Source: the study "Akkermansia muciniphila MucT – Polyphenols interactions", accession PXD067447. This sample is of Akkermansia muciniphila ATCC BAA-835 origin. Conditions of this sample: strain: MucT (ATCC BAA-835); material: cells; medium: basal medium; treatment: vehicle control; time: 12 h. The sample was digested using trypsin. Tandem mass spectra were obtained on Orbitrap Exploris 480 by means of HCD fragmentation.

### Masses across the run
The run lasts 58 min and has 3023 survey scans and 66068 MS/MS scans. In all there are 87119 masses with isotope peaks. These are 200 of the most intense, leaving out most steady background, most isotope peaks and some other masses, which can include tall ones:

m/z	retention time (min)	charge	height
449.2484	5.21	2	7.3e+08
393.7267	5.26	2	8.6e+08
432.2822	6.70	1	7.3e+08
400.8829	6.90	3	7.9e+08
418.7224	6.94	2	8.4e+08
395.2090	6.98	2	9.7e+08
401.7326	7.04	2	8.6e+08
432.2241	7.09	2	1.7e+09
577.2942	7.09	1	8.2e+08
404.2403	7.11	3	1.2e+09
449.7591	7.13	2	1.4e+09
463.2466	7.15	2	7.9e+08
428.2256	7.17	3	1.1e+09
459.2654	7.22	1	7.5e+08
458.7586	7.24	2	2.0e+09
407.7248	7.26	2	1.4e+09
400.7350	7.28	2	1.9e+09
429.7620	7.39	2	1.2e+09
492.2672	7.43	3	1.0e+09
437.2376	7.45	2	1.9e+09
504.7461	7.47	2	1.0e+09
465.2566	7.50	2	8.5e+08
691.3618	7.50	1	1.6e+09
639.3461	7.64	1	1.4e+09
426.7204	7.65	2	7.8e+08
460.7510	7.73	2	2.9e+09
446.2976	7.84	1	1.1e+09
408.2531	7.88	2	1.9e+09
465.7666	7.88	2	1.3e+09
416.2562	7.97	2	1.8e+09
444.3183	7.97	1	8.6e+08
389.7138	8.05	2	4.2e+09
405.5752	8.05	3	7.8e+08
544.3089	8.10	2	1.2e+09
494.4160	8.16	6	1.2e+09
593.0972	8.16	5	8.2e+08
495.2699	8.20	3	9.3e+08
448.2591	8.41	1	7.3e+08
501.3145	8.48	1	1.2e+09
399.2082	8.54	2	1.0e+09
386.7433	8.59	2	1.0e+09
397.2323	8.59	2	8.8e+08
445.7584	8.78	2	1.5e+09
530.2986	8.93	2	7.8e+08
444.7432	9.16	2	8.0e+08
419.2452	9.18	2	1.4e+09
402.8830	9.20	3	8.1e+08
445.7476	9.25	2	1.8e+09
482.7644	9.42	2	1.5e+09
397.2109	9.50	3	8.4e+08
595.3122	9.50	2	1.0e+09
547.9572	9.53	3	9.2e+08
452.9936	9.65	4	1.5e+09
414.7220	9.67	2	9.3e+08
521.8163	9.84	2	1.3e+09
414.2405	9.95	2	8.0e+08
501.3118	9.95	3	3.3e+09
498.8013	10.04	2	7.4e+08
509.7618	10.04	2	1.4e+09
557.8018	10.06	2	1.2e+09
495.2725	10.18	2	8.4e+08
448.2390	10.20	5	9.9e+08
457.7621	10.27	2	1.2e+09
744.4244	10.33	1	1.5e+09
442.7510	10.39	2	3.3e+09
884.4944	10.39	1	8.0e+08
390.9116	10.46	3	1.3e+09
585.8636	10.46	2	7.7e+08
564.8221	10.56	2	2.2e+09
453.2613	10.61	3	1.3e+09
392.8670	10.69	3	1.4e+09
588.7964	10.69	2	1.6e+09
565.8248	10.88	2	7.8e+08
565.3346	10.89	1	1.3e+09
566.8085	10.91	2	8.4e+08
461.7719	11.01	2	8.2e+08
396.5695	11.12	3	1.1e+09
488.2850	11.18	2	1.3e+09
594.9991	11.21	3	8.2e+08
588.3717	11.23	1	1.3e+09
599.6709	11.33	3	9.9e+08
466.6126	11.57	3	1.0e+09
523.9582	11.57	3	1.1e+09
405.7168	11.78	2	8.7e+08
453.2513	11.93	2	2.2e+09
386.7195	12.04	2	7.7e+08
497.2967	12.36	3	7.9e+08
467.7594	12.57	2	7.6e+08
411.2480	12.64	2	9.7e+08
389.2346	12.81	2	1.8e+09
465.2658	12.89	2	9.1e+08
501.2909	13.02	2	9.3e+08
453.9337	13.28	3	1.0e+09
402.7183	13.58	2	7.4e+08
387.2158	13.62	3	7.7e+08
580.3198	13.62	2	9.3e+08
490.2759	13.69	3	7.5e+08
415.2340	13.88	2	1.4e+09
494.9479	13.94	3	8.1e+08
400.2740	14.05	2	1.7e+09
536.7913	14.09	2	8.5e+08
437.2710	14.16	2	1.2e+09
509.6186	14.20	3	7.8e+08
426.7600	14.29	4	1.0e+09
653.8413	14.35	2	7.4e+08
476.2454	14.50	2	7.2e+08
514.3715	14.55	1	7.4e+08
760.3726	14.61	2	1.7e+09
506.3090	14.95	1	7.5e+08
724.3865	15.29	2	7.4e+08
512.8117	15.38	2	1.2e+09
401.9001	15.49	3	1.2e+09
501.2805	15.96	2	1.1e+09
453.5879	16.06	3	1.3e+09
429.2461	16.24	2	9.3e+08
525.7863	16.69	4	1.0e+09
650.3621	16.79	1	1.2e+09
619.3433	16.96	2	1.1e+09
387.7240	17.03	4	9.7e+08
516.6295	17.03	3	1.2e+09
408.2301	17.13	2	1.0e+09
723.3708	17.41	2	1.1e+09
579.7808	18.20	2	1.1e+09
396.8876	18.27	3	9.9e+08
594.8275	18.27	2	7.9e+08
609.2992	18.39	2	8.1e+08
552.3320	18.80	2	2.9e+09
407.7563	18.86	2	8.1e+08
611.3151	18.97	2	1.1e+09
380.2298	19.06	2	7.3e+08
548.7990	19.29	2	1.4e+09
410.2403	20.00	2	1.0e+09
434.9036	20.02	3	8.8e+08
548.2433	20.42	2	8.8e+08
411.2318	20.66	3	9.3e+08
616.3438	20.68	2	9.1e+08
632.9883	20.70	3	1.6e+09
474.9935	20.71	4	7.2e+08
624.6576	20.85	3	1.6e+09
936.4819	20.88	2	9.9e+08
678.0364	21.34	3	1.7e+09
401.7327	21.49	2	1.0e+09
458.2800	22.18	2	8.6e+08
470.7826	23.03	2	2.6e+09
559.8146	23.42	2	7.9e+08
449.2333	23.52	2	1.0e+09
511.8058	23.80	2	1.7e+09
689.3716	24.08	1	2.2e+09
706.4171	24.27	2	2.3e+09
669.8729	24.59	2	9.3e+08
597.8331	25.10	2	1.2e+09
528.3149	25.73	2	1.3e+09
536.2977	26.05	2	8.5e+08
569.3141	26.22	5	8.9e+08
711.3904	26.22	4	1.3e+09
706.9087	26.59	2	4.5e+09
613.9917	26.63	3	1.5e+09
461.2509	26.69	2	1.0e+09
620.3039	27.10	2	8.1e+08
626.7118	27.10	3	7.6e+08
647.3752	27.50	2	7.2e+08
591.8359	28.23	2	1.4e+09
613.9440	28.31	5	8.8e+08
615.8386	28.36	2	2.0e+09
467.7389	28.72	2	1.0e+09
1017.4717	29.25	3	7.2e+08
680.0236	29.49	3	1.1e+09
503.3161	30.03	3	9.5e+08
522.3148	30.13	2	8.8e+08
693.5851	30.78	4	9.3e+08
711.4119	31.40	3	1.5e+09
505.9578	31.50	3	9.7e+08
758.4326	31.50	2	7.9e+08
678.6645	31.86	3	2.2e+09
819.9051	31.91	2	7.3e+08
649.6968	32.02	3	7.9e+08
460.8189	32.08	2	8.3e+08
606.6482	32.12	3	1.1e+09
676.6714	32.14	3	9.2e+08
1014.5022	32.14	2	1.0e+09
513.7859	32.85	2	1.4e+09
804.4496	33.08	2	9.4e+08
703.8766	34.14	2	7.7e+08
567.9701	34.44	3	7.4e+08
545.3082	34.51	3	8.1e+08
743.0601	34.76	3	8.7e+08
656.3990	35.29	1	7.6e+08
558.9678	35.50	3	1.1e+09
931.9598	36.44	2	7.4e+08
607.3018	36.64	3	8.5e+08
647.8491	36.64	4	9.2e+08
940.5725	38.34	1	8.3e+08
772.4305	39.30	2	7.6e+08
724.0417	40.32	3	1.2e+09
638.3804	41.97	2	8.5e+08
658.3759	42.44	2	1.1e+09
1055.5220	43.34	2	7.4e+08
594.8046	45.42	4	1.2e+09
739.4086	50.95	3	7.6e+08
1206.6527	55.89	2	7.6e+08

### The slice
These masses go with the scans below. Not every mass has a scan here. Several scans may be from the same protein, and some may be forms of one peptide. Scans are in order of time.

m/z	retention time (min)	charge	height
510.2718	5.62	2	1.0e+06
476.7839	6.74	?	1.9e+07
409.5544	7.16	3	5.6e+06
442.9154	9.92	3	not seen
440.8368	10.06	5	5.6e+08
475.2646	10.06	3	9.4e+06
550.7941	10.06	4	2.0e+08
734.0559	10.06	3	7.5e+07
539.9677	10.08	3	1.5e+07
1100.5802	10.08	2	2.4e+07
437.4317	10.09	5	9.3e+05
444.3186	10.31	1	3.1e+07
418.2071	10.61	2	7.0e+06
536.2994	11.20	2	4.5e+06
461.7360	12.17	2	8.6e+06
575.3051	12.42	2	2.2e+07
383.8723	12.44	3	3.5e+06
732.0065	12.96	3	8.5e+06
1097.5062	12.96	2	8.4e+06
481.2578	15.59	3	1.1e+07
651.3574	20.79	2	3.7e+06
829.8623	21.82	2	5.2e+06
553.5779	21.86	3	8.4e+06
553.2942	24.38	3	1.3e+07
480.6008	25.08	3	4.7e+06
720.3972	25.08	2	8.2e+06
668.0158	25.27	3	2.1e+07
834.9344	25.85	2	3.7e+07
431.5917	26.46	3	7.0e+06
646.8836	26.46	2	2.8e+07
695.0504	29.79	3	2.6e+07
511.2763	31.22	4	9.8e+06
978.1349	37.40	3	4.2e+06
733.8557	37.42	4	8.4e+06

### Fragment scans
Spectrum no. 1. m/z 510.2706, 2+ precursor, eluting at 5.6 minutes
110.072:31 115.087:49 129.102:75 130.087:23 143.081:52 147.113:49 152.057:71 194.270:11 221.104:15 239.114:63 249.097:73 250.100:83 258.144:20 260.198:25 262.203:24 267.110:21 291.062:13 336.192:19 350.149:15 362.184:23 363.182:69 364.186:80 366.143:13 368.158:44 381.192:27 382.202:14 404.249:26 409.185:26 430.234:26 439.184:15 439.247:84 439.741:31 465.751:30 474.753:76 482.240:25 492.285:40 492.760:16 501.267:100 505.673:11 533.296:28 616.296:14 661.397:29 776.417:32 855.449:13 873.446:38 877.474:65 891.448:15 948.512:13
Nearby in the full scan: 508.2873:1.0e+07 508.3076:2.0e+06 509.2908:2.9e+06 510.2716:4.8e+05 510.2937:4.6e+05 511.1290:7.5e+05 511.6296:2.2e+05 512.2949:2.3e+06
Proposed sequence: AATDKEKEK
ID confidence: near certain, 99%
Assigned peaks: 115.087 = a2, 129.102 = y1-H2O, 130.087 = y1-NH3, 143.081 = b2, 147.113 = y1, 258.144 = y2-H2O, 364.186 = b7-NH3(2+), 404.249 = y3, 430.234 = y7-H2O(2+), 465.751 = y8-H2O(2+), 474.753 = y8(2+), 501.267 = parent-H2O(2+), 533.296 = y4, 616.296 = b6, 661.397 = y5, 776.417 = y6, 873.446 = b8, 877.474 = y7, 948.512 = y8

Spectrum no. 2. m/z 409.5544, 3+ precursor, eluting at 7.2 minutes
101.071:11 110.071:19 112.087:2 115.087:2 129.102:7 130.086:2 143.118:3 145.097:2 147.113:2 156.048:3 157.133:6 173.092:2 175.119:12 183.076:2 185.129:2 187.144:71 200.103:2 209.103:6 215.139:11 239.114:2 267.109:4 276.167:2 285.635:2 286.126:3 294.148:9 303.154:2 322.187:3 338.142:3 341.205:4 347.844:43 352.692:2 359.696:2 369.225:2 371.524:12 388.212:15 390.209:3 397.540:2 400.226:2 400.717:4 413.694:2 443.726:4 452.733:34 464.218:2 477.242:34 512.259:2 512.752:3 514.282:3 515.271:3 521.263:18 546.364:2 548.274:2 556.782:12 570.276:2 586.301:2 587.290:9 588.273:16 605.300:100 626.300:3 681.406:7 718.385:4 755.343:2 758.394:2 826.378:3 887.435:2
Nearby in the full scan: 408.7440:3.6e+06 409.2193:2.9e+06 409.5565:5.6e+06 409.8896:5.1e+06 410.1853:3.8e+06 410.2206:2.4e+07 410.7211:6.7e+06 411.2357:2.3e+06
Proposed sequence: AQASSTPSKPPR
ID confidence: very likely, 90%
Assigned peaks: 101.071 = Q immonium, 112.087 = R-NH3 immonium, 175.119 = y1, 183.076 = b2-NH3, 200.103 = b2, 341.205 = y6(2+), 369.225 = y3, 514.282 = y10(2+), 681.406 = y6

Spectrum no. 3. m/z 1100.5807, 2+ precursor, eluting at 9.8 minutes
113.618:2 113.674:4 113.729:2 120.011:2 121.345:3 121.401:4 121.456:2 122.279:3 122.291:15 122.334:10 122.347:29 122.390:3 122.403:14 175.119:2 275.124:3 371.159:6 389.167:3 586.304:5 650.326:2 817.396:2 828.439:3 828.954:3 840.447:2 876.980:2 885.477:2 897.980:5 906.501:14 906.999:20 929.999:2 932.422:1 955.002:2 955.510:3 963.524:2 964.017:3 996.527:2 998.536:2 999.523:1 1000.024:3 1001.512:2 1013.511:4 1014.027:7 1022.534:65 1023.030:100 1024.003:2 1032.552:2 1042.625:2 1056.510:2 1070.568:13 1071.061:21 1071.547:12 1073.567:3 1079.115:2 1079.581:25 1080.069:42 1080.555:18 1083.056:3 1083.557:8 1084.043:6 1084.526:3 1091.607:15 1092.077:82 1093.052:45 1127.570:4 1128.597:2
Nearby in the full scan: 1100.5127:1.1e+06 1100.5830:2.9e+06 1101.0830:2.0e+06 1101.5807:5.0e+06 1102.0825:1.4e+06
Proposed sequence: HHNPPPPPPRPPHRPQWR
ID confidence: very likely, 90%
Assigned peaks: 175.119 = y1, 275.124 = b2, 371.159 = b3-H2O, 389.167 = b3, 586.304 = y4, 897.980 = y15-NH3(2+), 906.501 = y15(2+), 906.999 = y15(2+) 13C, 955.002 = y16-NH3(2+), 955.510 = y16-NH3(2+) 13C, 963.524 = y16(2+), 1013.511 = b17(2+), 1073.567 = y8, 1092.077 = parent-NH3(2+), 1127.570 = b10

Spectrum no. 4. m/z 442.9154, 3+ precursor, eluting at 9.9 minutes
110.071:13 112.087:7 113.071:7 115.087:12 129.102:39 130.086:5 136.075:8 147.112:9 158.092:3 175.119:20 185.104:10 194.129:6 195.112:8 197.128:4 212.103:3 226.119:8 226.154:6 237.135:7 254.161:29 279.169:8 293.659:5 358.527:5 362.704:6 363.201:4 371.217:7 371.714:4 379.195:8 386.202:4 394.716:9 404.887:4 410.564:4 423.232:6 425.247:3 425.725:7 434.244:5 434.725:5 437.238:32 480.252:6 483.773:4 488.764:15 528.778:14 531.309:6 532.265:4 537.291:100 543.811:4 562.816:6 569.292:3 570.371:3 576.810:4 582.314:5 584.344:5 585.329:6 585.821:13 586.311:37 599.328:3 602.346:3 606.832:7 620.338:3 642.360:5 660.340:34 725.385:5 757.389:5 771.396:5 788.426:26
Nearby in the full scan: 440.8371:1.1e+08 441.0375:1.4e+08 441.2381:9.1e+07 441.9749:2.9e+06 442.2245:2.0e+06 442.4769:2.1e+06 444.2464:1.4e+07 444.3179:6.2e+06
Compared with scan 3, the neutral mass is about 873.42 Da lighter. The peaks in common include that scan's y1 and y4. Moved by the same mass, divided by the ion's charge: that scan's b17(2+) to 576.810 (b9(2+) here).
Proposed sequence: PRPPHRPQWR
ID confidence: near certain, 99%
Assigned peaks: 110.071 = H immonium, 112.087 = R-NH3 immonium, 158.092 = y1-NH3, 175.119 = y1, 195.112 = internal PP, 226.119 = internal PQ, 237.135 = b2-NH3, 254.161 = b2, 293.659 = y4(2+), 358.527 = y8(3+), 362.704 = b6-NH3(2+), 371.217 = b6(2+), 371.714 = y5(2+), 410.564 = y9(3+), 437.238 = parent-NH3(3+), 480.252 = y7-NH3(2+), 483.773 = b8(2+), 488.764 = y7(2+), 528.778 = y8-NH3(2+), 537.291 = y8(2+), 576.810 = b9(2+), 585.329 = b5, 586.311 = y4, 606.832 = y9-NH3(2+), 725.385 = y5-NH3

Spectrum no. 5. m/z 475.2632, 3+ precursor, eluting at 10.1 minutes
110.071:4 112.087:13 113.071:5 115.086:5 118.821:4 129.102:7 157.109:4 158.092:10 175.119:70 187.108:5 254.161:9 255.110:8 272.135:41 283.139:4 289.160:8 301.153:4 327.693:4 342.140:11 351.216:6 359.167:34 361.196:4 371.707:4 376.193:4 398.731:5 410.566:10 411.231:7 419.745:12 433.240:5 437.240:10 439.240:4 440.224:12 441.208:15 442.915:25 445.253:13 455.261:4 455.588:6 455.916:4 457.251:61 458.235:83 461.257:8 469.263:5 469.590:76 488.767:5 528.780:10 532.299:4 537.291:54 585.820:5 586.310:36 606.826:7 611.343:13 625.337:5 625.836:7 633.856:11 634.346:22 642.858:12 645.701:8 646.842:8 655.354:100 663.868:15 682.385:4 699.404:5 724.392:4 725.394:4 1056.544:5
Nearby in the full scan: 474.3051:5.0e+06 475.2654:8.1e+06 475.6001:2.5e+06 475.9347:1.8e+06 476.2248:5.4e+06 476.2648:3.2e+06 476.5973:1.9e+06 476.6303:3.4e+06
Relative to scan 4, the neutral mass is about 97.04 Da heavier. Recurring here: scan 4's y1, y4, y5(2+), y7(2+), y8(2+) and y9(3+). Shifted by that mass, divided by the ion's charge: scan 4's b5 to 682.385 (b6 here), b6(2+) to 419.745 (b7(2+) here), b8(2+) to 532.299 (b9(2+) here), b9(2+) to 625.337 (b10(2+) here).
Proposed sequence: PPRPPHRPQWR
ID confidence: very likely, 90%
Assigned peaks: 110.071 = H immonium, 112.087 = R-NH3 immonium, 157.109 = y1-H2O, 158.092 = y1-NH3, 175.119 = y1, 254.161 = internal PR, 351.216 = b3, 361.196 = y2, 371.707 = y5(2+), 410.566 = y9(3+), 411.231 = b7-NH3(2+), 419.745 = b7(2+), 442.915 = y10(3+), 469.263 = parent-H2O(3+), 469.590 = parent-NH3(3+), 488.767 = y7(2+), 528.780 = y8-NH3(2+), 532.299 = b9(2+), 537.291 = y8(2+), 586.310 = y4, 606.826 = y9-NH3(2+), 625.337 = b10(2+), 625.836 = b10(2+) 13C, 655.354 = y10-NH3(2+), 663.868 = y10(2+), 682.385 = b6, 725.394 = y5-NH3, 1056.544 = y8-NH3

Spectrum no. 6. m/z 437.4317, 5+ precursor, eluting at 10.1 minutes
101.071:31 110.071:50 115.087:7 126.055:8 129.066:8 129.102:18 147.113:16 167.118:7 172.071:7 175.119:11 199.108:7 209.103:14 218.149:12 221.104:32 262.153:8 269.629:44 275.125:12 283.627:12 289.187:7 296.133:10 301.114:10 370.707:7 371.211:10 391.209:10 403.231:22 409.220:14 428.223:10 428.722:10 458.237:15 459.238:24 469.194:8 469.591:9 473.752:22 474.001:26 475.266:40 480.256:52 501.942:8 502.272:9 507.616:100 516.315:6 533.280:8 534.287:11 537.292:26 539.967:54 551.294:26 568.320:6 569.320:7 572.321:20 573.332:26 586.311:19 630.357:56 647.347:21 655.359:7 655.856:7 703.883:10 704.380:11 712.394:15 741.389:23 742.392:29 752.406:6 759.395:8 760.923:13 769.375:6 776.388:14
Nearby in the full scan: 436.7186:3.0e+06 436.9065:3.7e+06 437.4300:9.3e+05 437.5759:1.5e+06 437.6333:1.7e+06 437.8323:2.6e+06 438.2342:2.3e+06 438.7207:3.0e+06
Proposed sequence: HHN[-17.0265]PPPPPPRPPHRPQWR
ID confidence: toss-up, 40%
Not ruled out: something unlisted (toss-up, 60%)
Assigned peaks: 101.071 = Q immonium, 110.071 = H immonium, 175.119 = y1, 275.125 = b2, 283.627 = b5(2+), 469.194 = b4, 475.266 = y11(3+), 480.256 = y7-NH3(2+), 507.616 = y12(3+), 533.280 = b14(3+), 537.292 = y8(2+), 539.967 = y13(3+), 572.321 = y14(3+), 586.311 = y4, 655.359 = y10-NH3(2+), 655.856 = y10-NH3(2+) 13C, 703.883 = y11-NH3(2+), 704.380 = y11-NH3(2+) 13C, 712.394 = y11(2+), 752.406 = y12-NH3(2+), 760.923 = y12(2+)

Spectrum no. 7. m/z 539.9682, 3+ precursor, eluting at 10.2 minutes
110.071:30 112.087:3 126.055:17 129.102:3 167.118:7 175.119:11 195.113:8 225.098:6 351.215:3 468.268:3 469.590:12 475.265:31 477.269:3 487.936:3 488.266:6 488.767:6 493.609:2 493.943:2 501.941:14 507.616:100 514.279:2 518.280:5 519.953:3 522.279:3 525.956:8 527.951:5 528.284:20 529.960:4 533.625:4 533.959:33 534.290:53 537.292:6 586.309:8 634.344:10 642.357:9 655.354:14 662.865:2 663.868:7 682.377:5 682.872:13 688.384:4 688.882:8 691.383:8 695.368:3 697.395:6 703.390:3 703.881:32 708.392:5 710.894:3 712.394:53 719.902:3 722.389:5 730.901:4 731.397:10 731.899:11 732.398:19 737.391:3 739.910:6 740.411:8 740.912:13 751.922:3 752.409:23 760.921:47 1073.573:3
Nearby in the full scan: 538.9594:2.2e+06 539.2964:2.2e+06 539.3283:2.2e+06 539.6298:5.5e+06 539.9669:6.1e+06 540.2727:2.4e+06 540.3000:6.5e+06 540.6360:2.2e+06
Against scan 5, this peptide measures about 194.12 Da heavier. The two peak together, so the shorter may have broken off the longer in the ion source. Recurring here: scan 5's y1, y4, y7(2+), y8(2+) and y10(2+). Moved by the same mass, divided by the ion's charge: that scan's b10(2+) to 722.389 (b12(2+) here), y9(3+) to 475.265 (y11(3+) here), y10(3+) to 507.616 (y12(3+) here).
Proposed sequence: PPPPRPPHRPQWR
ID confidence: near certain, 99%
Assigned peaks: 110.071 = H immonium, 112.087 = R-NH3 immonium, 167.118 = a2, 175.119 = y1, 195.113 = b2, 351.215 = internal PPR, 475.265 = y11(3+), 488.767 = y7(2+), 507.616 = y12(3+), 533.959 = parent-H2O(3+), 534.290 = parent-NH3(3+), 537.292 = y8(2+), 586.309 = y4, 655.354 = y10-NH3(2+), 663.868 = y10(2+), 682.377 = internal PPRPPH, 703.881 = y11-NH3(2+), 712.394 = y11(2+), 722.389 = b12(2+), 752.409 = y12-NH3(2+), 760.921 = y12(2+), 1073.573 = y8

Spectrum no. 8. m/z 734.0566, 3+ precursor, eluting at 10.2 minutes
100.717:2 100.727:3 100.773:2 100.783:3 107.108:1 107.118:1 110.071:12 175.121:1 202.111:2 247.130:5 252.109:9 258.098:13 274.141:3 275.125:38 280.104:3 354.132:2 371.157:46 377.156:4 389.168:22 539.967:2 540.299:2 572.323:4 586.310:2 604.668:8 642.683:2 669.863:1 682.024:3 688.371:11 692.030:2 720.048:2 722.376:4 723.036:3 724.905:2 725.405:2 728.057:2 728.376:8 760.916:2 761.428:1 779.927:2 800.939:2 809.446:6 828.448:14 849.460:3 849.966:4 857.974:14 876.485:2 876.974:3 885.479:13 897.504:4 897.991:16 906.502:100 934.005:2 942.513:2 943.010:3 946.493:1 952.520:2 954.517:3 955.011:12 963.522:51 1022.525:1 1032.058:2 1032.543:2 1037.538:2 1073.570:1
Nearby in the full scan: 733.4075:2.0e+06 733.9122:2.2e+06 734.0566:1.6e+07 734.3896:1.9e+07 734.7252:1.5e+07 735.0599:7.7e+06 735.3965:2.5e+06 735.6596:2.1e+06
Same neutral mass as scan 3, in a different charge state and at about the same time. The peaks in common include scan 3's b2, b3, y1, y4, y8, y15(2+) and y16(2+).
Proposed sequence: HHNPPPPPPRPPHRPQWR
ID confidence: near certain, 99%
Assigned peaks: 110.071 = H immonium, 175.121 = y1, 247.130 = a2, 252.109 = internal HN, 275.125 = b2, 371.157 = b3-H2O, 389.168 = b3, 586.310 = y4, 604.668 = y15(3+), 642.683 = y16(3+), 688.371 = y17(3+), 728.057 = parent-H2O(3+), 728.376 = parent-NH3(3+), 760.916 = y12(2+), 800.939 = y13-NH3(2+), 809.446 = y13(2+), 849.460 = y14-NH3(2+), 849.966 = y14-NH3(2+) 13C, 857.974 = y14(2+), 897.991 = y15-NH3(2+), 906.502 = y15(2+), 955.011 = y16-NH3(2+), 963.522 = y16(2+), 1032.058 = y17(2+), 1073.570 = y8

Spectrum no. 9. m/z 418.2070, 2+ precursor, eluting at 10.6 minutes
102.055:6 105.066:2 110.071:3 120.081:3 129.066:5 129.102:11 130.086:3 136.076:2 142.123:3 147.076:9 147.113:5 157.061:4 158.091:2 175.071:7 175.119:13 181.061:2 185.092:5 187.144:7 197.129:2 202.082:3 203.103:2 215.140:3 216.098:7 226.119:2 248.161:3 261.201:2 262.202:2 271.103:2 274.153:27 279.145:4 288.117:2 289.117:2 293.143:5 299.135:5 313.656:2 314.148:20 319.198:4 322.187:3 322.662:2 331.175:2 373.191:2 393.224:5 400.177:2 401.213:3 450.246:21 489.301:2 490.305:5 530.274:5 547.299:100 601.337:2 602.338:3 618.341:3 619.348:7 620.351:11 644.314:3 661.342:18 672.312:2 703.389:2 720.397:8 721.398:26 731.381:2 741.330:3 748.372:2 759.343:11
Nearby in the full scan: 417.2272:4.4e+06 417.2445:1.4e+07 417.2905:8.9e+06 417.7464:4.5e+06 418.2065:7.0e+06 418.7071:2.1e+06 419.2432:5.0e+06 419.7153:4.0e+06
Proposed sequence: SSNPGAFR
ID confidence: near certain, 99%
Assigned peaks: 120.081 = F immonium, 129.066 = internal GA, 147.076 = a2, 157.061 = b2-H2O, 158.091 = y1-NH3, 175.071 = b2, 175.119 = y1, 202.082 = internal SN, 226.119 = internal PGA, 271.103 = b3-H2O, 274.153 = y5(2+), 289.117 = b3, 299.135 = internal SNP, 322.187 = y2, 322.662 = y6-NH3(2+), 331.175 = y6(2+), 393.224 = y3, 450.246 = y4, 530.274 = y5-NH3, 547.299 = y5, 644.314 = y6-NH3, 661.342 = y6, 748.372 = y7

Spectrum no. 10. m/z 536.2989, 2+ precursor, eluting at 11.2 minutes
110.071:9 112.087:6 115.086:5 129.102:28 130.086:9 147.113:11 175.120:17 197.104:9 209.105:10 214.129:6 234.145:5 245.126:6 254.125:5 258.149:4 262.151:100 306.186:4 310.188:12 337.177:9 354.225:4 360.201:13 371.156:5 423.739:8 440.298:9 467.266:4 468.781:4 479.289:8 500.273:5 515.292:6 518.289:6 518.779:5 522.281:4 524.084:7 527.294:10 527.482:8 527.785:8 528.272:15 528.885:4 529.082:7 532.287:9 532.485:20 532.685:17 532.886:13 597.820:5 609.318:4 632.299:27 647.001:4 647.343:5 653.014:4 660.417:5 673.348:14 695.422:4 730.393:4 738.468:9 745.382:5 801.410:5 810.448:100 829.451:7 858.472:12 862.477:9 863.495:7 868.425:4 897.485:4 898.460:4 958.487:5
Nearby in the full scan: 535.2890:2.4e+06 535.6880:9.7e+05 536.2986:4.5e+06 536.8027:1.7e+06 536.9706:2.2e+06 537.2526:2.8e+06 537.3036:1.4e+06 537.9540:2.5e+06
Proposed sequence: GRIIPSADSR
ID confidence: near certain, 99%
Assigned peaks: 112.087 = R-NH3 immonium, 175.120 = y1, 197.104 = b2-NH3, 214.129 = b2, 245.126 = y2-NH3, 262.151 = y2, 310.188 = b3-NH3, 371.156 = internal PSAD, 440.298 = b4, 527.294 = parent-H2O(2+), 527.785 = parent-NH3(2+), 632.299 = y6, 695.422 = b7, 745.382 = y7, 810.448 = b8, 858.472 = y8, 897.485 = b9

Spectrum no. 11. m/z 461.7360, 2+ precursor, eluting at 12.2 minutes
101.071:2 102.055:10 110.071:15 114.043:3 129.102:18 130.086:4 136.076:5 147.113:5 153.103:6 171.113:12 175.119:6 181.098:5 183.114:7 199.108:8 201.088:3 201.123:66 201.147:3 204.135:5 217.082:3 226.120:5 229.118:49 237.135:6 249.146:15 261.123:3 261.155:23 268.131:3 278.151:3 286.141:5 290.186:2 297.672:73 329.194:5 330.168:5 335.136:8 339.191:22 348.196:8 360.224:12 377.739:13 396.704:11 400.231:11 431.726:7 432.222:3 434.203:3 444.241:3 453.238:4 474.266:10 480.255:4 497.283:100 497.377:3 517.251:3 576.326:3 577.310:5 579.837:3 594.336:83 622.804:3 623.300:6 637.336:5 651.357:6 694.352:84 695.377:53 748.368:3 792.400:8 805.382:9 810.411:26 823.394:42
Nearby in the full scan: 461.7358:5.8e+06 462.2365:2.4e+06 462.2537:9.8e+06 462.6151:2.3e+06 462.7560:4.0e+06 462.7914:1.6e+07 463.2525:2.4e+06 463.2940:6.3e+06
Proposed sequence: VEGYNVGGK
ID confidence: near certain, 99%
Assigned peaks: 102.055 = E immonium, 129.102 = y1-H2O, 130.086 = y1-NH3, 136.076 = Y immonium, 147.113 = y1, 201.123 = a2, 204.135 = y2, 229.118 = b2, 261.155 = y3, 268.131 = b3-H2O, 286.141 = b3, 335.136 = internal GYN, 360.224 = y4, 434.203 = internal GYNV, 474.266 = y5, 637.336 = y6, 694.352 = y7, 805.382 = y8-H2O, 823.394 = y8
Likely interfering peptide: LDTPPAGPR [z=2] - 175.119 = y1, 329.194 = y3, 330.168 = b3, 400.231 = y4, 497.283 = y5, 594.336 = y6, 810.411 = y8

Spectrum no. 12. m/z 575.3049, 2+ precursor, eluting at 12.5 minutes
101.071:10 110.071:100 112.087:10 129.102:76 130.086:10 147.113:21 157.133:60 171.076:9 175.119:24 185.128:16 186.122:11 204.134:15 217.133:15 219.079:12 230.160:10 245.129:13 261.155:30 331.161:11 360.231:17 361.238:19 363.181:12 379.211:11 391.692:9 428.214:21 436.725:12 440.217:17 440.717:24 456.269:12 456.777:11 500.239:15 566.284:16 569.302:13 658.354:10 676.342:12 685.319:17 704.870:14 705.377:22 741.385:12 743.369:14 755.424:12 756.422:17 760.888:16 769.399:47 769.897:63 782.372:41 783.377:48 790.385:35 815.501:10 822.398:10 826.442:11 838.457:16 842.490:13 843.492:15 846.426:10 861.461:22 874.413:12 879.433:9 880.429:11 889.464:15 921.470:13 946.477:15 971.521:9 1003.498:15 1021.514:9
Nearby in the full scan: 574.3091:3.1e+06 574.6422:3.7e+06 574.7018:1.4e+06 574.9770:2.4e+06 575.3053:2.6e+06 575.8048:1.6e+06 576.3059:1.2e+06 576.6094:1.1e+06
Against scan 11, the neutral mass is about 227.14 Da heavier. Recurring here: that scan's y1, y2 and y3.
Proposed sequence: ARVEGYNVGGK
ID confidence: near certain, 99%
Assigned peaks: 112.087 = R-NH3 immonium, 129.102 = y1-H2O, 130.086 = y1-NH3, 147.113 = y1, 186.122 = y2-H2O, 204.134 = y2, 261.155 = y3, 676.342 = b6, 790.385 = b7, 946.477 = b9, 1003.498 = b10
Likely interfering peptide: ALEKRPFPPGQHGMR [z=3] - 175.119 = y1, 185.128 = b2, 363.181 = y3, 500.239 = y4, 685.319 = y6, 782.372 = y7, 842.490 = b7

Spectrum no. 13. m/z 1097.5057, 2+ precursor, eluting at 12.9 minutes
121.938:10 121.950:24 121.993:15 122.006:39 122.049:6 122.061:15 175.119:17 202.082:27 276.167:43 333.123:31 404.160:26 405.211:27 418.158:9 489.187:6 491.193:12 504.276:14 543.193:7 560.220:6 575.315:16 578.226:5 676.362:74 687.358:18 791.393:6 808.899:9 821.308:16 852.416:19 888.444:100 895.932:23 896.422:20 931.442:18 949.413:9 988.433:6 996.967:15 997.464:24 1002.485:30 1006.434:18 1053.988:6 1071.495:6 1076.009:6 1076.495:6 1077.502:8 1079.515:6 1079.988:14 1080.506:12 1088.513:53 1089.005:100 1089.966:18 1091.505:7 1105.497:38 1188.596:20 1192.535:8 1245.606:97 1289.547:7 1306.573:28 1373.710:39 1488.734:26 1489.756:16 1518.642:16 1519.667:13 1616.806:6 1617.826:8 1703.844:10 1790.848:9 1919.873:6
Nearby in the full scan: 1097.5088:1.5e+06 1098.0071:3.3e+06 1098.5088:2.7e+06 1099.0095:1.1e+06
Proposed sequence: SNMASSQDKGVSNPDTAVETR
ID confidence: near certain, 99%
Assigned peaks: 175.119 = y1, 202.082 = b2, 276.167 = y2, 333.123 = b3, 404.160 = b4, 405.211 = y3, 418.158 = internal SSQD, 491.193 = b5, 504.276 = y4, 560.220 = b6-H2O, 575.315 = y5, 578.226 = b6, 676.362 = y6, 687.358 = y13(2+), 791.393 = y7, 808.899 = y15(2+), 821.308 = b8, 852.416 = y16(2+), 888.444 = y8, 895.932 = y17(2+), 931.442 = y18(2+), 949.413 = b9, 988.433 = b10-H2O, 996.967 = y19(2+), 997.464 = y19(2+) 13C, 1002.485 = y9, 1006.434 = b10, 1053.988 = y20(2+), 1071.495 = y10-H2O, 1077.502 = a11, 1088.513 = parent-H2O(2+), 1089.005 = parent-NH3(2+), 1105.497 = b11, 1188.596 = y11, 1192.535 = b12, 1245.606 = y12, 1289.547 = b13-NH3, 1306.573 = b13, 1373.710 = y13, 1488.734 = y14, 1518.642 = b15, 1616.806 = y15, 1703.844 = y16, 1790.848 = y17

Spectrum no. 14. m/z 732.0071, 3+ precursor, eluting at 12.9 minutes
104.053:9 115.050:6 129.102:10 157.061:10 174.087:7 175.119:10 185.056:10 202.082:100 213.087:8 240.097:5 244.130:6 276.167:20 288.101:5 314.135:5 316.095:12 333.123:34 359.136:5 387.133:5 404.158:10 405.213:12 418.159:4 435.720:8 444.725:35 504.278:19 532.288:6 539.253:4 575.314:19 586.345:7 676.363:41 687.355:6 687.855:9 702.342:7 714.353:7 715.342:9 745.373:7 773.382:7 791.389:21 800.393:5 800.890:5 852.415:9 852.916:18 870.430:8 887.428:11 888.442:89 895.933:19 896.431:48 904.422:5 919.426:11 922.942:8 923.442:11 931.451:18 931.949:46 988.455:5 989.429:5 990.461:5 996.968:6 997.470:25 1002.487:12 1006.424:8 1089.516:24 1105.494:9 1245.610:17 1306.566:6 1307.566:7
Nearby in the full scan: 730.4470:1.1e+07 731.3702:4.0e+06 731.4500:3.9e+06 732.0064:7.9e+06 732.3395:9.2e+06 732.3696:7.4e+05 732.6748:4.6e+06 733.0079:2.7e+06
Same neutral mass as scan 13, in a different charge state and at about the same time. Recurring here: that scan's y8, y9, y12, y13(2+), y16(2+), y17(2+), y18(2+) and y19(2+).
Proposed sequence: SNMASSQDKGVSNPDTAVETR
ID confidence: near certain, 99%
Assigned peaks: 104.053 = M immonium, 174.087 = a2, 175.119 = y1, 185.056 = b2-NH3, 202.082 = b2, 213.087 = internal PD, 244.130 = y4-NH3(2+), 276.167 = y2, 314.135 = internal PDT, 316.095 = b3-NH3, 333.123 = b3, 387.133 = b4-NH3, 404.158 = b4, 405.213 = y3, 418.159 = internal SSQD, 435.720 = y8-H2O(2+), 444.725 = y8(2+), 504.278 = y4, 575.314 = y5, 676.363 = y6, 687.355 = y13(2+), 687.855 = y13(2+) 13C, 773.382 = y7-H2O, 791.389 = y7, 852.415 = y16(2+), 852.916 = y16(2+) 13C, 870.430 = y8-H2O, 888.442 = y8, 895.933 = y17(2+), 922.942 = y18-NH3(2+), 923.442 = y18-NH3(2+) 13C, 931.451 = y18(2+), 988.455 = y19-NH3(2+), 996.968 = y19(2+), 1002.487 = y9, 1006.424 = b10, 1089.516 = y10, 1105.494 = b11, 1245.610 = y12, 1306.566 = b13, 1307.566 = b13 13C

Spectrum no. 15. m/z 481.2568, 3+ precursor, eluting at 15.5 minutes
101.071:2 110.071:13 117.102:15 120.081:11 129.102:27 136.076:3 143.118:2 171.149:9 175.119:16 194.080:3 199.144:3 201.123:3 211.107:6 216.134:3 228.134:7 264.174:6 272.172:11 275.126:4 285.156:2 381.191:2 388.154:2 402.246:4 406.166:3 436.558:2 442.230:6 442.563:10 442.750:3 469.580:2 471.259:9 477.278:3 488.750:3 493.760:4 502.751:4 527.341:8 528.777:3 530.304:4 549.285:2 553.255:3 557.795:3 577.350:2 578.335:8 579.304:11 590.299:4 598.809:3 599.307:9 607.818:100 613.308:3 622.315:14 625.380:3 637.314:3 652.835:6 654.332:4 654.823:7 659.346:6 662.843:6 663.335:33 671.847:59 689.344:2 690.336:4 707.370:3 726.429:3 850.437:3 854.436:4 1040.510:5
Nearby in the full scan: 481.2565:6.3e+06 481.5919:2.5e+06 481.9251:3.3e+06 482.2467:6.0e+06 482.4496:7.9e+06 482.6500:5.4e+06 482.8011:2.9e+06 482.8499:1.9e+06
Proposed sequence: VQGFRFETSSKR
ID confidence: near certain, 99%
Assigned peaks: 101.071 = Q immonium, 120.081 = F immonium, 175.119 = y1, 211.107 = b2-NH3, 216.134 = internal SK, 228.134 = b2, 285.156 = b3, 477.278 = y4, 579.304 = y9(2+), 598.809 = y10-H2O(2+), 599.307 = y10-NH3(2+), 607.818 = y10(2+), 662.843 = y11-H2O(2+), 663.335 = y11-NH3(2+), 671.847 = y11(2+), 690.336 = y6-NH3, 707.370 = y6, 854.436 = y7

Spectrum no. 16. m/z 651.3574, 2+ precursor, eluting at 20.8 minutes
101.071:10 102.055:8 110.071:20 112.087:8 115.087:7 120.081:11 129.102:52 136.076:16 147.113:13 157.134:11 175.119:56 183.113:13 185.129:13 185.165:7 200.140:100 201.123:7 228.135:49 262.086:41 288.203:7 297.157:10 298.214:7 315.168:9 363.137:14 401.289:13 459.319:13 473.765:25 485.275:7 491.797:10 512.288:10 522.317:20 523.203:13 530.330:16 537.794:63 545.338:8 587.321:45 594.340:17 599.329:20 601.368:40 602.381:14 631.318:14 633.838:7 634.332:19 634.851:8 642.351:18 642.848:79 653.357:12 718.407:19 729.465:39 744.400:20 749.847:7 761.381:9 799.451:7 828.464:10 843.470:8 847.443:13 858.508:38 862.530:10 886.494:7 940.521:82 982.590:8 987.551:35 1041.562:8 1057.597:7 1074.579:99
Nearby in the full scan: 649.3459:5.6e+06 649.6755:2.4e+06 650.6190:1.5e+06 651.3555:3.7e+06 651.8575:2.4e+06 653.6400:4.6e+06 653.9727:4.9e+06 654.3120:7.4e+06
Proposed sequence: NLSEEKAELLR
ID confidence: near certain, 99%
Assigned peaks: 102.055 = E immonium, 112.087 = R-NH3 immonium, 175.119 = y1, 183.113 = internal LS-H2O, 200.140 = a2, 201.123 = internal LS, 228.135 = b2, 288.203 = y2, 297.157 = b3-H2O, 315.168 = b3, 401.289 = y3, 485.275 = y8-H2O(2+), 530.330 = y4, 537.794 = y9(2+), 594.340 = y10(2+), 601.368 = y5, 642.351 = parent-H2O(2+), 642.848 = parent-NH3(2+), 729.465 = y6, 858.508 = y7, 987.551 = y8, 1074.579 = y9

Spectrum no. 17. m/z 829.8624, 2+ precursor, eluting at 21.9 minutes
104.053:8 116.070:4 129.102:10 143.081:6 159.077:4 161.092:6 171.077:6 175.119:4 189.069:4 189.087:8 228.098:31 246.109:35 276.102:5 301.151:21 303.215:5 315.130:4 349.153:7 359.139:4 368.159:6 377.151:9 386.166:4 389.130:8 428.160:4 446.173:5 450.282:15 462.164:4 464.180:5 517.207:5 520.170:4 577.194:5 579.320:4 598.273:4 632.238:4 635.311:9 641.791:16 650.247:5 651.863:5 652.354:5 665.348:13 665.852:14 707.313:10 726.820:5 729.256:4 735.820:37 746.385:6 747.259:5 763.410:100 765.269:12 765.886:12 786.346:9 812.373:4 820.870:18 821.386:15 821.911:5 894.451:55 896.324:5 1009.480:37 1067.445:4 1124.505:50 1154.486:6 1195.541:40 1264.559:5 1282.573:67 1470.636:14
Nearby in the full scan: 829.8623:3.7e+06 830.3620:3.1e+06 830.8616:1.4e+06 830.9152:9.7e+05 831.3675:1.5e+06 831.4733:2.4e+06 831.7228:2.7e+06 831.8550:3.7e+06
Proposed sequence: STGMSADDMPSEFRK
ID confidence: near certain, 99%
Assigned peaks: 104.053 = M immonium, 129.102 = y1-H2O, 159.077 = internal TG, 161.092 = a2, 171.077 = b2-H2O, 189.069 = internal GM, 189.087 = b2, 228.098 = b3-H2O, 246.109 = b3, 276.102 = internal GMS, 303.215 = y2, 349.153 = a4, 359.139 = b4-H2O, 377.151 = b4, 389.130 = internal SADD, 446.173 = b5-H2O, 450.282 = y3, 464.180 = b5, 517.207 = b6-H2O, 579.320 = y4, 598.273 = y10(2+), 632.238 = b7-H2O, 641.791 = y11(2+), 650.247 = b7, 707.313 = y12(2+), 726.820 = y13-H2O(2+), 735.820 = y13(2+), 746.385 = y6-NH3, 747.259 = b8-H2O, 763.410 = y6, 765.269 = b8, 786.346 = y14(2+), 894.451 = y7, 1009.480 = y8, 1124.505 = y9, 1195.541 = y10, 1264.559 = y11-H2O, 1282.573 = y11, 1470.636 = y13

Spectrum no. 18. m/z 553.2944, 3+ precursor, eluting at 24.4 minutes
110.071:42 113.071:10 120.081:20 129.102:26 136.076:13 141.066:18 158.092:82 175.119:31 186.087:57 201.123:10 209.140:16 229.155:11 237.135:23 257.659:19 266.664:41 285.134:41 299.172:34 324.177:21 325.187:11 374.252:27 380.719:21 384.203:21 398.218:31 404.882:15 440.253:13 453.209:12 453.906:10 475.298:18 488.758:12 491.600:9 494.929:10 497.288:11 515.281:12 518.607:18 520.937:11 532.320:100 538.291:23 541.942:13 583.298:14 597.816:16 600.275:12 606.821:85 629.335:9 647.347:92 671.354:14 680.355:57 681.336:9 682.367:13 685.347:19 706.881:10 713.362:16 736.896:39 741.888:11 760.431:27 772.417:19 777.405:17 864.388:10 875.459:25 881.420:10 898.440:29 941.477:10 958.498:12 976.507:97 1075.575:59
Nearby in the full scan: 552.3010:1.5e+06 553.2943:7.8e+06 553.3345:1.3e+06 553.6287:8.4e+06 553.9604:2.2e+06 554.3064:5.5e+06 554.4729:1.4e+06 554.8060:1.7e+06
Proposed sequence: NALFHVTDLDGTAKR
ID confidence: near certain, 99%
Assigned peaks: 110.071 = H immonium, 120.081 = F immonium, 158.092 = a2, 175.119 = y1, 186.087 = b2, 201.123 = internal VT, 209.140 = internal HV-CO, 237.135 = internal HV, 257.659 = y5-H2O(2+), 266.664 = y5(2+), 285.134 = internal FH, 299.172 = b3, 324.177 = y6(2+), 374.252 = y3, 380.719 = y7(2+), 384.203 = internal FHV, 398.218 = internal LFH, 453.209 = internal HVTD, 453.906 = y12(3+), 475.298 = y4, 488.758 = y9(2+), 491.600 = y13(3+), 497.288 = internal LFHV, 515.281 = y14(3+), 532.320 = y5, 538.291 = y10(2+), 583.298 = b5, 597.816 = y11-H2O(2+), 606.821 = y11(2+), 629.335 = y6-H2O, 647.347 = y6, 671.354 = y12-H2O(2+), 680.355 = y12(2+), 682.367 = b6, 736.896 = y13(2+), 760.431 = y7, 772.417 = y14(2+), 875.459 = y8, 881.420 = b8-NH3, 898.440 = b8, 958.498 = y9-H2O, 976.507 = y9, 1075.575 = y10

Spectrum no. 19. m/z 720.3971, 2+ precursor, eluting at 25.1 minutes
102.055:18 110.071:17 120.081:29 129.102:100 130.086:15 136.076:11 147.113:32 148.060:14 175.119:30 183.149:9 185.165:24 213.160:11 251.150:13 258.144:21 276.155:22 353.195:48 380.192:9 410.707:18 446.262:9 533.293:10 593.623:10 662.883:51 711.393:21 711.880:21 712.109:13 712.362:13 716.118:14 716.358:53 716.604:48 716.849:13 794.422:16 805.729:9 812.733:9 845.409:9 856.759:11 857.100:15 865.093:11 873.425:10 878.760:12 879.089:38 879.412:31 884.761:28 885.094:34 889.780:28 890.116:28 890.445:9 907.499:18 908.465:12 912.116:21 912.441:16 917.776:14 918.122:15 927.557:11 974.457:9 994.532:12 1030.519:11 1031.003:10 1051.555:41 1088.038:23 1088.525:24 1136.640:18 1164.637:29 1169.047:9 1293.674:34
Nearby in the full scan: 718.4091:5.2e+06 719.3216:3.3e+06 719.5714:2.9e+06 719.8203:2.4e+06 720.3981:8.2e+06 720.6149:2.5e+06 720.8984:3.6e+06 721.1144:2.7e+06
Proposed sequence: DSGPRPIALSGLEK
ID confidence: near certain, 99%
Assigned peaks: 102.055 = E immonium, 129.102 = y1-H2O, 130.086 = y1-NH3, 147.113 = y1, 258.144 = y2-H2O, 276.155 = y2, 446.262 = y4, 533.293 = y5, 662.883 = y13(2+), 711.393 = parent-H2O(2+), 711.880 = parent-NH3(2+), 794.422 = b8, 907.499 = b9, 927.557 = y9, 994.532 = b10, 1051.555 = b11, 1136.640 = a12, 1164.637 = b12, 1293.674 = b13

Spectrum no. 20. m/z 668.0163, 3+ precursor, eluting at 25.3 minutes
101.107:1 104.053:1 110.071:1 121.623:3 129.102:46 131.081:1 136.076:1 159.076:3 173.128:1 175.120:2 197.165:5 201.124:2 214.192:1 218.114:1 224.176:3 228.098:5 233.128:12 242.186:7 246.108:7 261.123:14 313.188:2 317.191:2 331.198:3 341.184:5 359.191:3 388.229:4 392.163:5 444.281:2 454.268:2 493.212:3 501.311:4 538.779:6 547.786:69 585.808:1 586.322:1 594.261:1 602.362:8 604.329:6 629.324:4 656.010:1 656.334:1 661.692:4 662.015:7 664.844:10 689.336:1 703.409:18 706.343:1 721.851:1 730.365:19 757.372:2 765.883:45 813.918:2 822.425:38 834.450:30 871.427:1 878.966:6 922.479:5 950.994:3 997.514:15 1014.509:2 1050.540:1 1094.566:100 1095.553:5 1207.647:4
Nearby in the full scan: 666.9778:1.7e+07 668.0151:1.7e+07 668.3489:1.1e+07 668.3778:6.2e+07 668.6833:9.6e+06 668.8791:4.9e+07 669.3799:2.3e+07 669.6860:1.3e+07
Proposed sequence: TGSILAMASRPHYNLNTR
ID confidence: near certain, 99%
Assigned peaks: 104.053 = M immonium, 110.071 = H immonium, 131.081 = a2, 136.076 = Y immonium, 159.076 = b2, 175.120 = y1, 218.114 = a3, 228.098 = b3-H2O, 246.108 = b3, 331.198 = a4, 341.184 = b4-H2O, 359.191 = b4, 454.268 = b5-H2O, 585.808 = y9(2+), 629.324 = y10(2+), 662.015 = parent-H2O(3+), 664.844 = y11(2+), 721.851 = y12-NH3(2+), 730.365 = y12(2+), 757.372 = y13-NH3(2+), 765.883 = y13(2+), 813.918 = y14-NH3(2+), 822.425 = y14(2+), 878.966 = y15(2+), 922.479 = y16(2+), 950.994 = y17(2+), 1014.509 = y8
Likely interfering peptide: KIPYMTTIAAAR [z=2] - 242.186 = b2, 317.191 = y3, 388.229 = y4, 501.311 = y5, 602.362 = y6, 703.409 = y7, 834.450 = y8, 997.514 = y9, 1094.566 = y10, 1207.647 = y11

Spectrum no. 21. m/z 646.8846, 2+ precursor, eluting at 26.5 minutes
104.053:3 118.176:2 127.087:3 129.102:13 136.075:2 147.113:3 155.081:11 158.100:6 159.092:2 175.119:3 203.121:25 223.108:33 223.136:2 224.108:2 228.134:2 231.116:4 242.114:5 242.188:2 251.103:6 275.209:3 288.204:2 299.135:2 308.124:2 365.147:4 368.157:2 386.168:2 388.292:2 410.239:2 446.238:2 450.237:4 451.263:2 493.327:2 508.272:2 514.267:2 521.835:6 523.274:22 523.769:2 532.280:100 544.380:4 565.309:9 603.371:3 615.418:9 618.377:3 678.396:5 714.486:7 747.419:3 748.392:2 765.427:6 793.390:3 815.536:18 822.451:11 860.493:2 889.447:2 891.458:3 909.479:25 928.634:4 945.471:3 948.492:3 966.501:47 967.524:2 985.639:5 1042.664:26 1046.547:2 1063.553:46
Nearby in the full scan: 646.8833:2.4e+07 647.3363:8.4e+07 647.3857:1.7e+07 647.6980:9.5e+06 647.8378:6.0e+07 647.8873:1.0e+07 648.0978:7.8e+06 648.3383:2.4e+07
Proposed sequence: SYGGLTVAGVLKK
ID confidence: near certain, 99%
Assigned peaks: 129.102 = y1-H2O, 136.075 = Y immonium, 147.113 = y1, 223.108 = a2, 228.134 = internal GGL, 251.103 = b2, 275.209 = y2, 308.124 = b3, 365.147 = b4, 388.292 = y3, 493.327 = y10(2+), 521.835 = y11(2+), 544.380 = y5, 565.309 = b12-NH3(2+), 603.371 = y12(2+), 615.418 = y6, 714.486 = y7, 815.536 = y8, 928.634 = y9, 985.639 = y10, 1042.664 = y11
Likely interfering peptide: MVPGSGSINYLR [z=2] - 175.119 = y1, 231.116 = b2, 288.204 = y2, 678.396 = y5, 765.427 = y6, 822.451 = y7, 909.479 = y8, 966.501 = y9, 1063.553 = y10

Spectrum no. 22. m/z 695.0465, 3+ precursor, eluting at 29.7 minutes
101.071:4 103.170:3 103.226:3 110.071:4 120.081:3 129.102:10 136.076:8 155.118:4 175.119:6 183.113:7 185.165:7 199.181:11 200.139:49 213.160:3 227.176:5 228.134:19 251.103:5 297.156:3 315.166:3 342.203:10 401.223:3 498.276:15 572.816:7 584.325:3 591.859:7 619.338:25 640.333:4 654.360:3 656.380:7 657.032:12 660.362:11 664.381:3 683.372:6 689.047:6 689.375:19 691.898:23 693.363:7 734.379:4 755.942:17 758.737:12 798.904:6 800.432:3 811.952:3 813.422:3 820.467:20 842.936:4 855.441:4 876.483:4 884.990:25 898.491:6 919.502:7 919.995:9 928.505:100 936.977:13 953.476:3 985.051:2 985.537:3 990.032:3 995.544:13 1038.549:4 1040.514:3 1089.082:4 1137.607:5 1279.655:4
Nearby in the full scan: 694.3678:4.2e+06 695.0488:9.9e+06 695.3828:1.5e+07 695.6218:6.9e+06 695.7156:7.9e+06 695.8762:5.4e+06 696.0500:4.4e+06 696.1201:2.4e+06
Compared with scan 16, this peptide measures about 781.42 Da heavier. Recurring here: that scan's b2, b3 and y1. Moved by the same mass, divided by the ion's charge: that scan's y9(2+) to 928.505 (y16(2+) here), y10(2+) to 985.051 (y17(2+) here).
Proposed sequence: NLSEEKAELLRQAIQNAR
ID confidence: near certain, 99%
Assigned peaks: 101.071 = Q immonium, 175.119 = y1, 199.181 = internal LL-CO, 200.139 = a2, 227.176 = internal LL, 228.134 = b2, 297.156 = b3-H2O, 315.166 = b3, 591.859 = y10(2+), 619.338 = y16(3+), 656.380 = y11(2+), 657.032 = y17(3+), 689.047 = parent-H2O(3+), 689.375 = parent-NH3(3+), 691.898 = y12(2+), 755.942 = y13(2+), 800.432 = y7, 811.952 = y14-NH3(2+), 820.467 = y14(2+), 876.483 = y15-NH3(2+), 884.990 = y15(2+), 919.502 = b16(2+), 919.995 = y16-NH3(2+), 928.505 = y16(2+), 985.051 = y17(2+)

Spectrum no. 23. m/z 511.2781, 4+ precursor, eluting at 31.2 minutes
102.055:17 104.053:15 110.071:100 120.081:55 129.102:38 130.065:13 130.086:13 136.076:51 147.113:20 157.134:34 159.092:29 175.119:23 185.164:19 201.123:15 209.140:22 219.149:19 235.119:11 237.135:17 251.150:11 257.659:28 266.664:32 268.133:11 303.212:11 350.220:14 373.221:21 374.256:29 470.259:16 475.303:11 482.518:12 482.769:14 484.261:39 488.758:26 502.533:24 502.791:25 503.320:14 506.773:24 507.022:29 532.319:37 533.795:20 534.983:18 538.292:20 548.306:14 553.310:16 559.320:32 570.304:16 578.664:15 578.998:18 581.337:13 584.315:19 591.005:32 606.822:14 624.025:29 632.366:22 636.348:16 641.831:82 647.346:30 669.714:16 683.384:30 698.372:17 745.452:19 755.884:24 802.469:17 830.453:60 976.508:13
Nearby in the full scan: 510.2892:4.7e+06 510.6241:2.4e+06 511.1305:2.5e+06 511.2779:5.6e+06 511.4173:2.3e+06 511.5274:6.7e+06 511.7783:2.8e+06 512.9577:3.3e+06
Compared with scan 18, this peptide measures about 384.22 Da heavier. Recurring here: that scan's y4, y5, y5(2+), y6, y9, y9(2+), y10(2+) and y11(2+). Moved by the same mass: scan 18's b2 to 570.304 (b5 here), b3 to 683.384 (b6 here).
Proposed sequence: DLRNALFHVTDLDGTAKR
ID confidence: near certain, 99%
Assigned peaks: 110.071 = H immonium, 120.081 = F immonium, 175.119 = y1, 201.123 = a2, 209.140 = internal HV-CO, 237.135 = internal HV, 257.659 = y5-H2O(2+), 266.664 = y5(2+), 303.212 = y2, 374.256 = y3, 475.303 = y4, 482.518 = y17(4+), 482.769 = y17(4+) 13C, 484.261 = b8(2+), 488.758 = y9(2+), 506.773 = parent-H2O(4+), 507.022 = parent-NH3(4+), 532.319 = y5, 533.795 = b9(2+), 538.292 = y10(2+), 570.304 = b5, 584.315 = b10(2+), 606.822 = y11(2+), 641.831 = b11(2+), 647.346 = y6, 683.384 = b6, 698.372 = b12(2+), 755.884 = b13(2+), 830.453 = b7, 976.508 = y9

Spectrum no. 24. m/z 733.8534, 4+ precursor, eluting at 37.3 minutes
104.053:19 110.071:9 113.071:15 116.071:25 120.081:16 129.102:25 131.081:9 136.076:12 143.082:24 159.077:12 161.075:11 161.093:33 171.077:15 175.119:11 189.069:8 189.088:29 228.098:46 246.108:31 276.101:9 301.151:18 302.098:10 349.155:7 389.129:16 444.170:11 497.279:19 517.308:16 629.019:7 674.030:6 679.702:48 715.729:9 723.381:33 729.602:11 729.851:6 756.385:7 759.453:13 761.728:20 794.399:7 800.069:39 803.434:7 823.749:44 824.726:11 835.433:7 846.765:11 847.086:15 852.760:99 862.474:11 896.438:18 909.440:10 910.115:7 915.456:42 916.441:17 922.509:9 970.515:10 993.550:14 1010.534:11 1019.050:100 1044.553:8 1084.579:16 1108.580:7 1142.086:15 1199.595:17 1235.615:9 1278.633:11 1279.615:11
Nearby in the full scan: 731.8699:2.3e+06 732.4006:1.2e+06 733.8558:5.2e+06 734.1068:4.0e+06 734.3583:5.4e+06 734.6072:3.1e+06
Against scan 17, this peptide measures about 1273.67 Da heavier. Recurring here: that scan's b2 and b3. Moved by the same mass, divided by the ion's charge: that scan's y11(2+) to 1278.633 (y22(2+) here).
Proposed sequence: STGMSADDMPSEFRKALDAYNKTLQR
ID confidence: near certain, 99%
Assigned peaks: 104.053 = M immonium, 120.081 = F immonium, 131.081 = internal TG-CO, 136.076 = Y immonium, 159.077 = internal TG, 161.075 = internal GM-CO, 161.093 = a2, 171.077 = b2-H2O, 175.119 = y1, 189.069 = internal GM, 189.088 = b2, 228.098 = b3-H2O, 246.108 = b3, 276.101 = internal GMS, 302.098 = internal ADD, 389.129 = internal SADD, 497.279 = y8(2+), 517.308 = y4, 679.702 = y17(3+), 723.381 = y18(3+), 729.602 = parent-NH3(4+), 729.851 = parent-NH3(4+) 13C, 759.453 = y6, 761.728 = y19(3+), 800.069 = y20(3+), 823.749 = y21(3+), 852.760 = y22(3+), 862.474 = y14(2+), 896.438 = y23(3+), 915.456 = y24(3+), 922.509 = y7, 970.515 = y16(2+), 993.550 = y8, 1010.534 = y17-NH3(2+), 1019.050 = y17(2+), 1084.579 = y18(2+), 1108.580 = y9, 1142.086 = y19(2+), 1199.595 = y20(2+), 1278.633 = y22(2+)

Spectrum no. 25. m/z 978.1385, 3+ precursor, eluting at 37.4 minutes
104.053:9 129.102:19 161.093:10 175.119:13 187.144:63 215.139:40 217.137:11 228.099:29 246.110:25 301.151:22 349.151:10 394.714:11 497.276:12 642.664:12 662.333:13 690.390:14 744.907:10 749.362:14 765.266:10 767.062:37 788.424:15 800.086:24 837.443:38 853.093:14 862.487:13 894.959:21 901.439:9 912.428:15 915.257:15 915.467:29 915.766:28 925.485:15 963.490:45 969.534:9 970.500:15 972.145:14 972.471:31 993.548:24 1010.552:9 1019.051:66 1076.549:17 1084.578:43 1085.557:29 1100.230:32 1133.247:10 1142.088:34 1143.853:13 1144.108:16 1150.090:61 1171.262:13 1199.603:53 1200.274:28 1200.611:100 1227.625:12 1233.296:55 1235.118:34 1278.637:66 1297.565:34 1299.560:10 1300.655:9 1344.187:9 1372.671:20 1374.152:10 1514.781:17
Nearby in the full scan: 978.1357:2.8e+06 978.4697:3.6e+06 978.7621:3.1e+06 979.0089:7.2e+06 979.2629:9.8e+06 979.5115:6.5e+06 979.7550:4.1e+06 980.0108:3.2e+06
Same neutral mass as scan 24, in a different charge state and at about the same time. Shared peaks include that scan's y8, y8(2+), y14(2+), y17(2+), y18(2+), y19(2+), y20(2+) and y22(2+).
Proposed sequence: STGMSADDMPSEFRKALDAYNKTLQR
ID confidence: very likely, 90%
Assigned peaks: 104.053 = M immonium, 161.093 = a2, 175.119 = y1, 228.099 = b3-H2O, 246.110 = b3, 349.151 = internal AYN, 497.276 = y8(2+), 765.266 = b8, 862.487 = y14(2+), 972.145 = parent-H2O(3+), 972.471 = parent-NH3(3+), 993.548 = y8, 1010.552 = y17-NH3(2+), 1019.051 = y17(2+), 1084.578 = y18(2+), 1142.088 = y19(2+), 1199.603 = y20(2+), 1235.118 = y21(2+), 1278.637 = y22(2+), 1372.671 = y24(2+)

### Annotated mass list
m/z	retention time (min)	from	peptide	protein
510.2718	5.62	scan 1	AATDKEKEK	Peptidoglycan glycosyltransferase (B2UPL2)
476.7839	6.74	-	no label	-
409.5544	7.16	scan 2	AQASSTPSKPPR	Peptidoglycan glycosyltransferase (B2UPL2)
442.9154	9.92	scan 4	PRPPHRPQWR	Uncharacterized protein (B2UQZ8)
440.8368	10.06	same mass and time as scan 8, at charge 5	HHNPPPPPPRPPHRPQWR	Uncharacterized protein (B2UQZ8)
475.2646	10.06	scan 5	PPRPPHRPQWR	Uncharacterized protein (B2UQZ8)
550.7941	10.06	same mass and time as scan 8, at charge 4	HHNPPPPPPRPPHRPQWR	Uncharacterized protein (B2UQZ8)
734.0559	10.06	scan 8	HHNPPPPPPRPPHRPQWR	Uncharacterized protein (B2UQZ8)
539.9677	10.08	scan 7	PPPPRPPHRPQWR	Uncharacterized protein (B2UQZ8)
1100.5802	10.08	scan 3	HHNPPPPPPRPPHRPQWR	Uncharacterized protein (B2UQZ8)
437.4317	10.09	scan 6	HHN[-17.0265]PPPPPPRPPHRPQWR (only a guess)	Uncharacterized protein (B2UQZ8), if the peptide is right
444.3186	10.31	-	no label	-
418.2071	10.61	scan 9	SSNPGAFR	Peptidoglycan glycosyltransferase (B2UPL2)
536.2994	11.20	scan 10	GRIIPSADSR	Peptidoglycan glycosyltransferase (B2UPL2)
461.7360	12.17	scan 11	VEGYNVGGK	Peptidoglycan glycosyltransferase (B2UPL2)
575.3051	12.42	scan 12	ARVEGYNVGGK	Peptidoglycan glycosyltransferase (B2UPL2)
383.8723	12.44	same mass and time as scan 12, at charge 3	ARVEGYNVGGK	Peptidoglycan glycosyltransferase (B2UPL2)
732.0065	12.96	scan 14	SNMASSQDKGVSNPDTAVETR	Secreted protein (B2UNT1)
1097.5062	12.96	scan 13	SNMASSQDKGVSNPDTAVETR	Secreted protein (B2UNT1)
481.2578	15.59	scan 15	VQGFRFETSSKR	Peptidoglycan glycosyltransferase (B2UPL2)
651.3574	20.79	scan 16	NLSEEKAELLR	Peptidoglycan glycosyltransferase (B2UPL2)
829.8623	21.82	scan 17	STGMSADDMPSEFRK	Secreted protein (B2UNT1)
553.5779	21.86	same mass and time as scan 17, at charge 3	STGMSADDMPSEFRK	Secreted protein (B2UNT1)
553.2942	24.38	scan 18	NALFHVTDLDGTAKR	Peptidoglycan glycosyltransferase (B2UPL2)
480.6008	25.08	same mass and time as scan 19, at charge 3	DSGPRPIALSGLEK	Peptidoglycan glycosyltransferase (B2UPL2)
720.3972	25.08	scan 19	DSGPRPIALSGLEK	Peptidoglycan glycosyltransferase (B2UPL2)
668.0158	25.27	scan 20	TGSILAMASRPHYNLNTR	Peptidoglycan glycosyltransferase (B2UPL2)
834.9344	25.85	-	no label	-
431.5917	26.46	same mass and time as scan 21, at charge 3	SYGGLTVAGVLKK	Peptidoglycan glycosyltransferase (B2UPL2)
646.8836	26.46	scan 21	SYGGLTVAGVLKK	Peptidoglycan glycosyltransferase (B2UPL2)
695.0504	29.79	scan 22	NLSEEKAELLRQAIQNAR	Peptidoglycan glycosyltransferase (B2UPL2)
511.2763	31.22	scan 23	DLRNALFHVTDLDGTAKR	Peptidoglycan glycosyltransferase (B2UPL2)
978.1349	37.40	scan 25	STGMSADDMPSEFRKALDAYNKTLQR	Secreted protein (B2UNT1)
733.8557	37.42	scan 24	STGMSADDMPSEFRKALDAYNKTLQR	Secreted protein (B2UNT1)

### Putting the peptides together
- Scans 1, 2, 9, 10, 11, 12, 15, 16, 18, 19, 20, 21, 22 and 23: 14 peptides of Peptidoglycan glycosyltransferase (Amuc_0652, B2UPL2). These scans cover residues 111-119, 222-251, 271-284, 305-314, 365-382, 443-463, 571-599 and 687-698 of its 699 residues.
- Scans 3, 4, 5, 7 and 8: 4 peptides of Uncharacterized protein (Amuc_1057, B2UQZ8). These scans cover residues 72-89 of its 90 residues. Scan 6 may belong here too.
- Scans 13, 14, 17, 24 and 25: 3 peptides of Secreted protein (Amuc_1986, B2UNT1). These scans cover residues 167-187 and 192-217 of its 217 residues.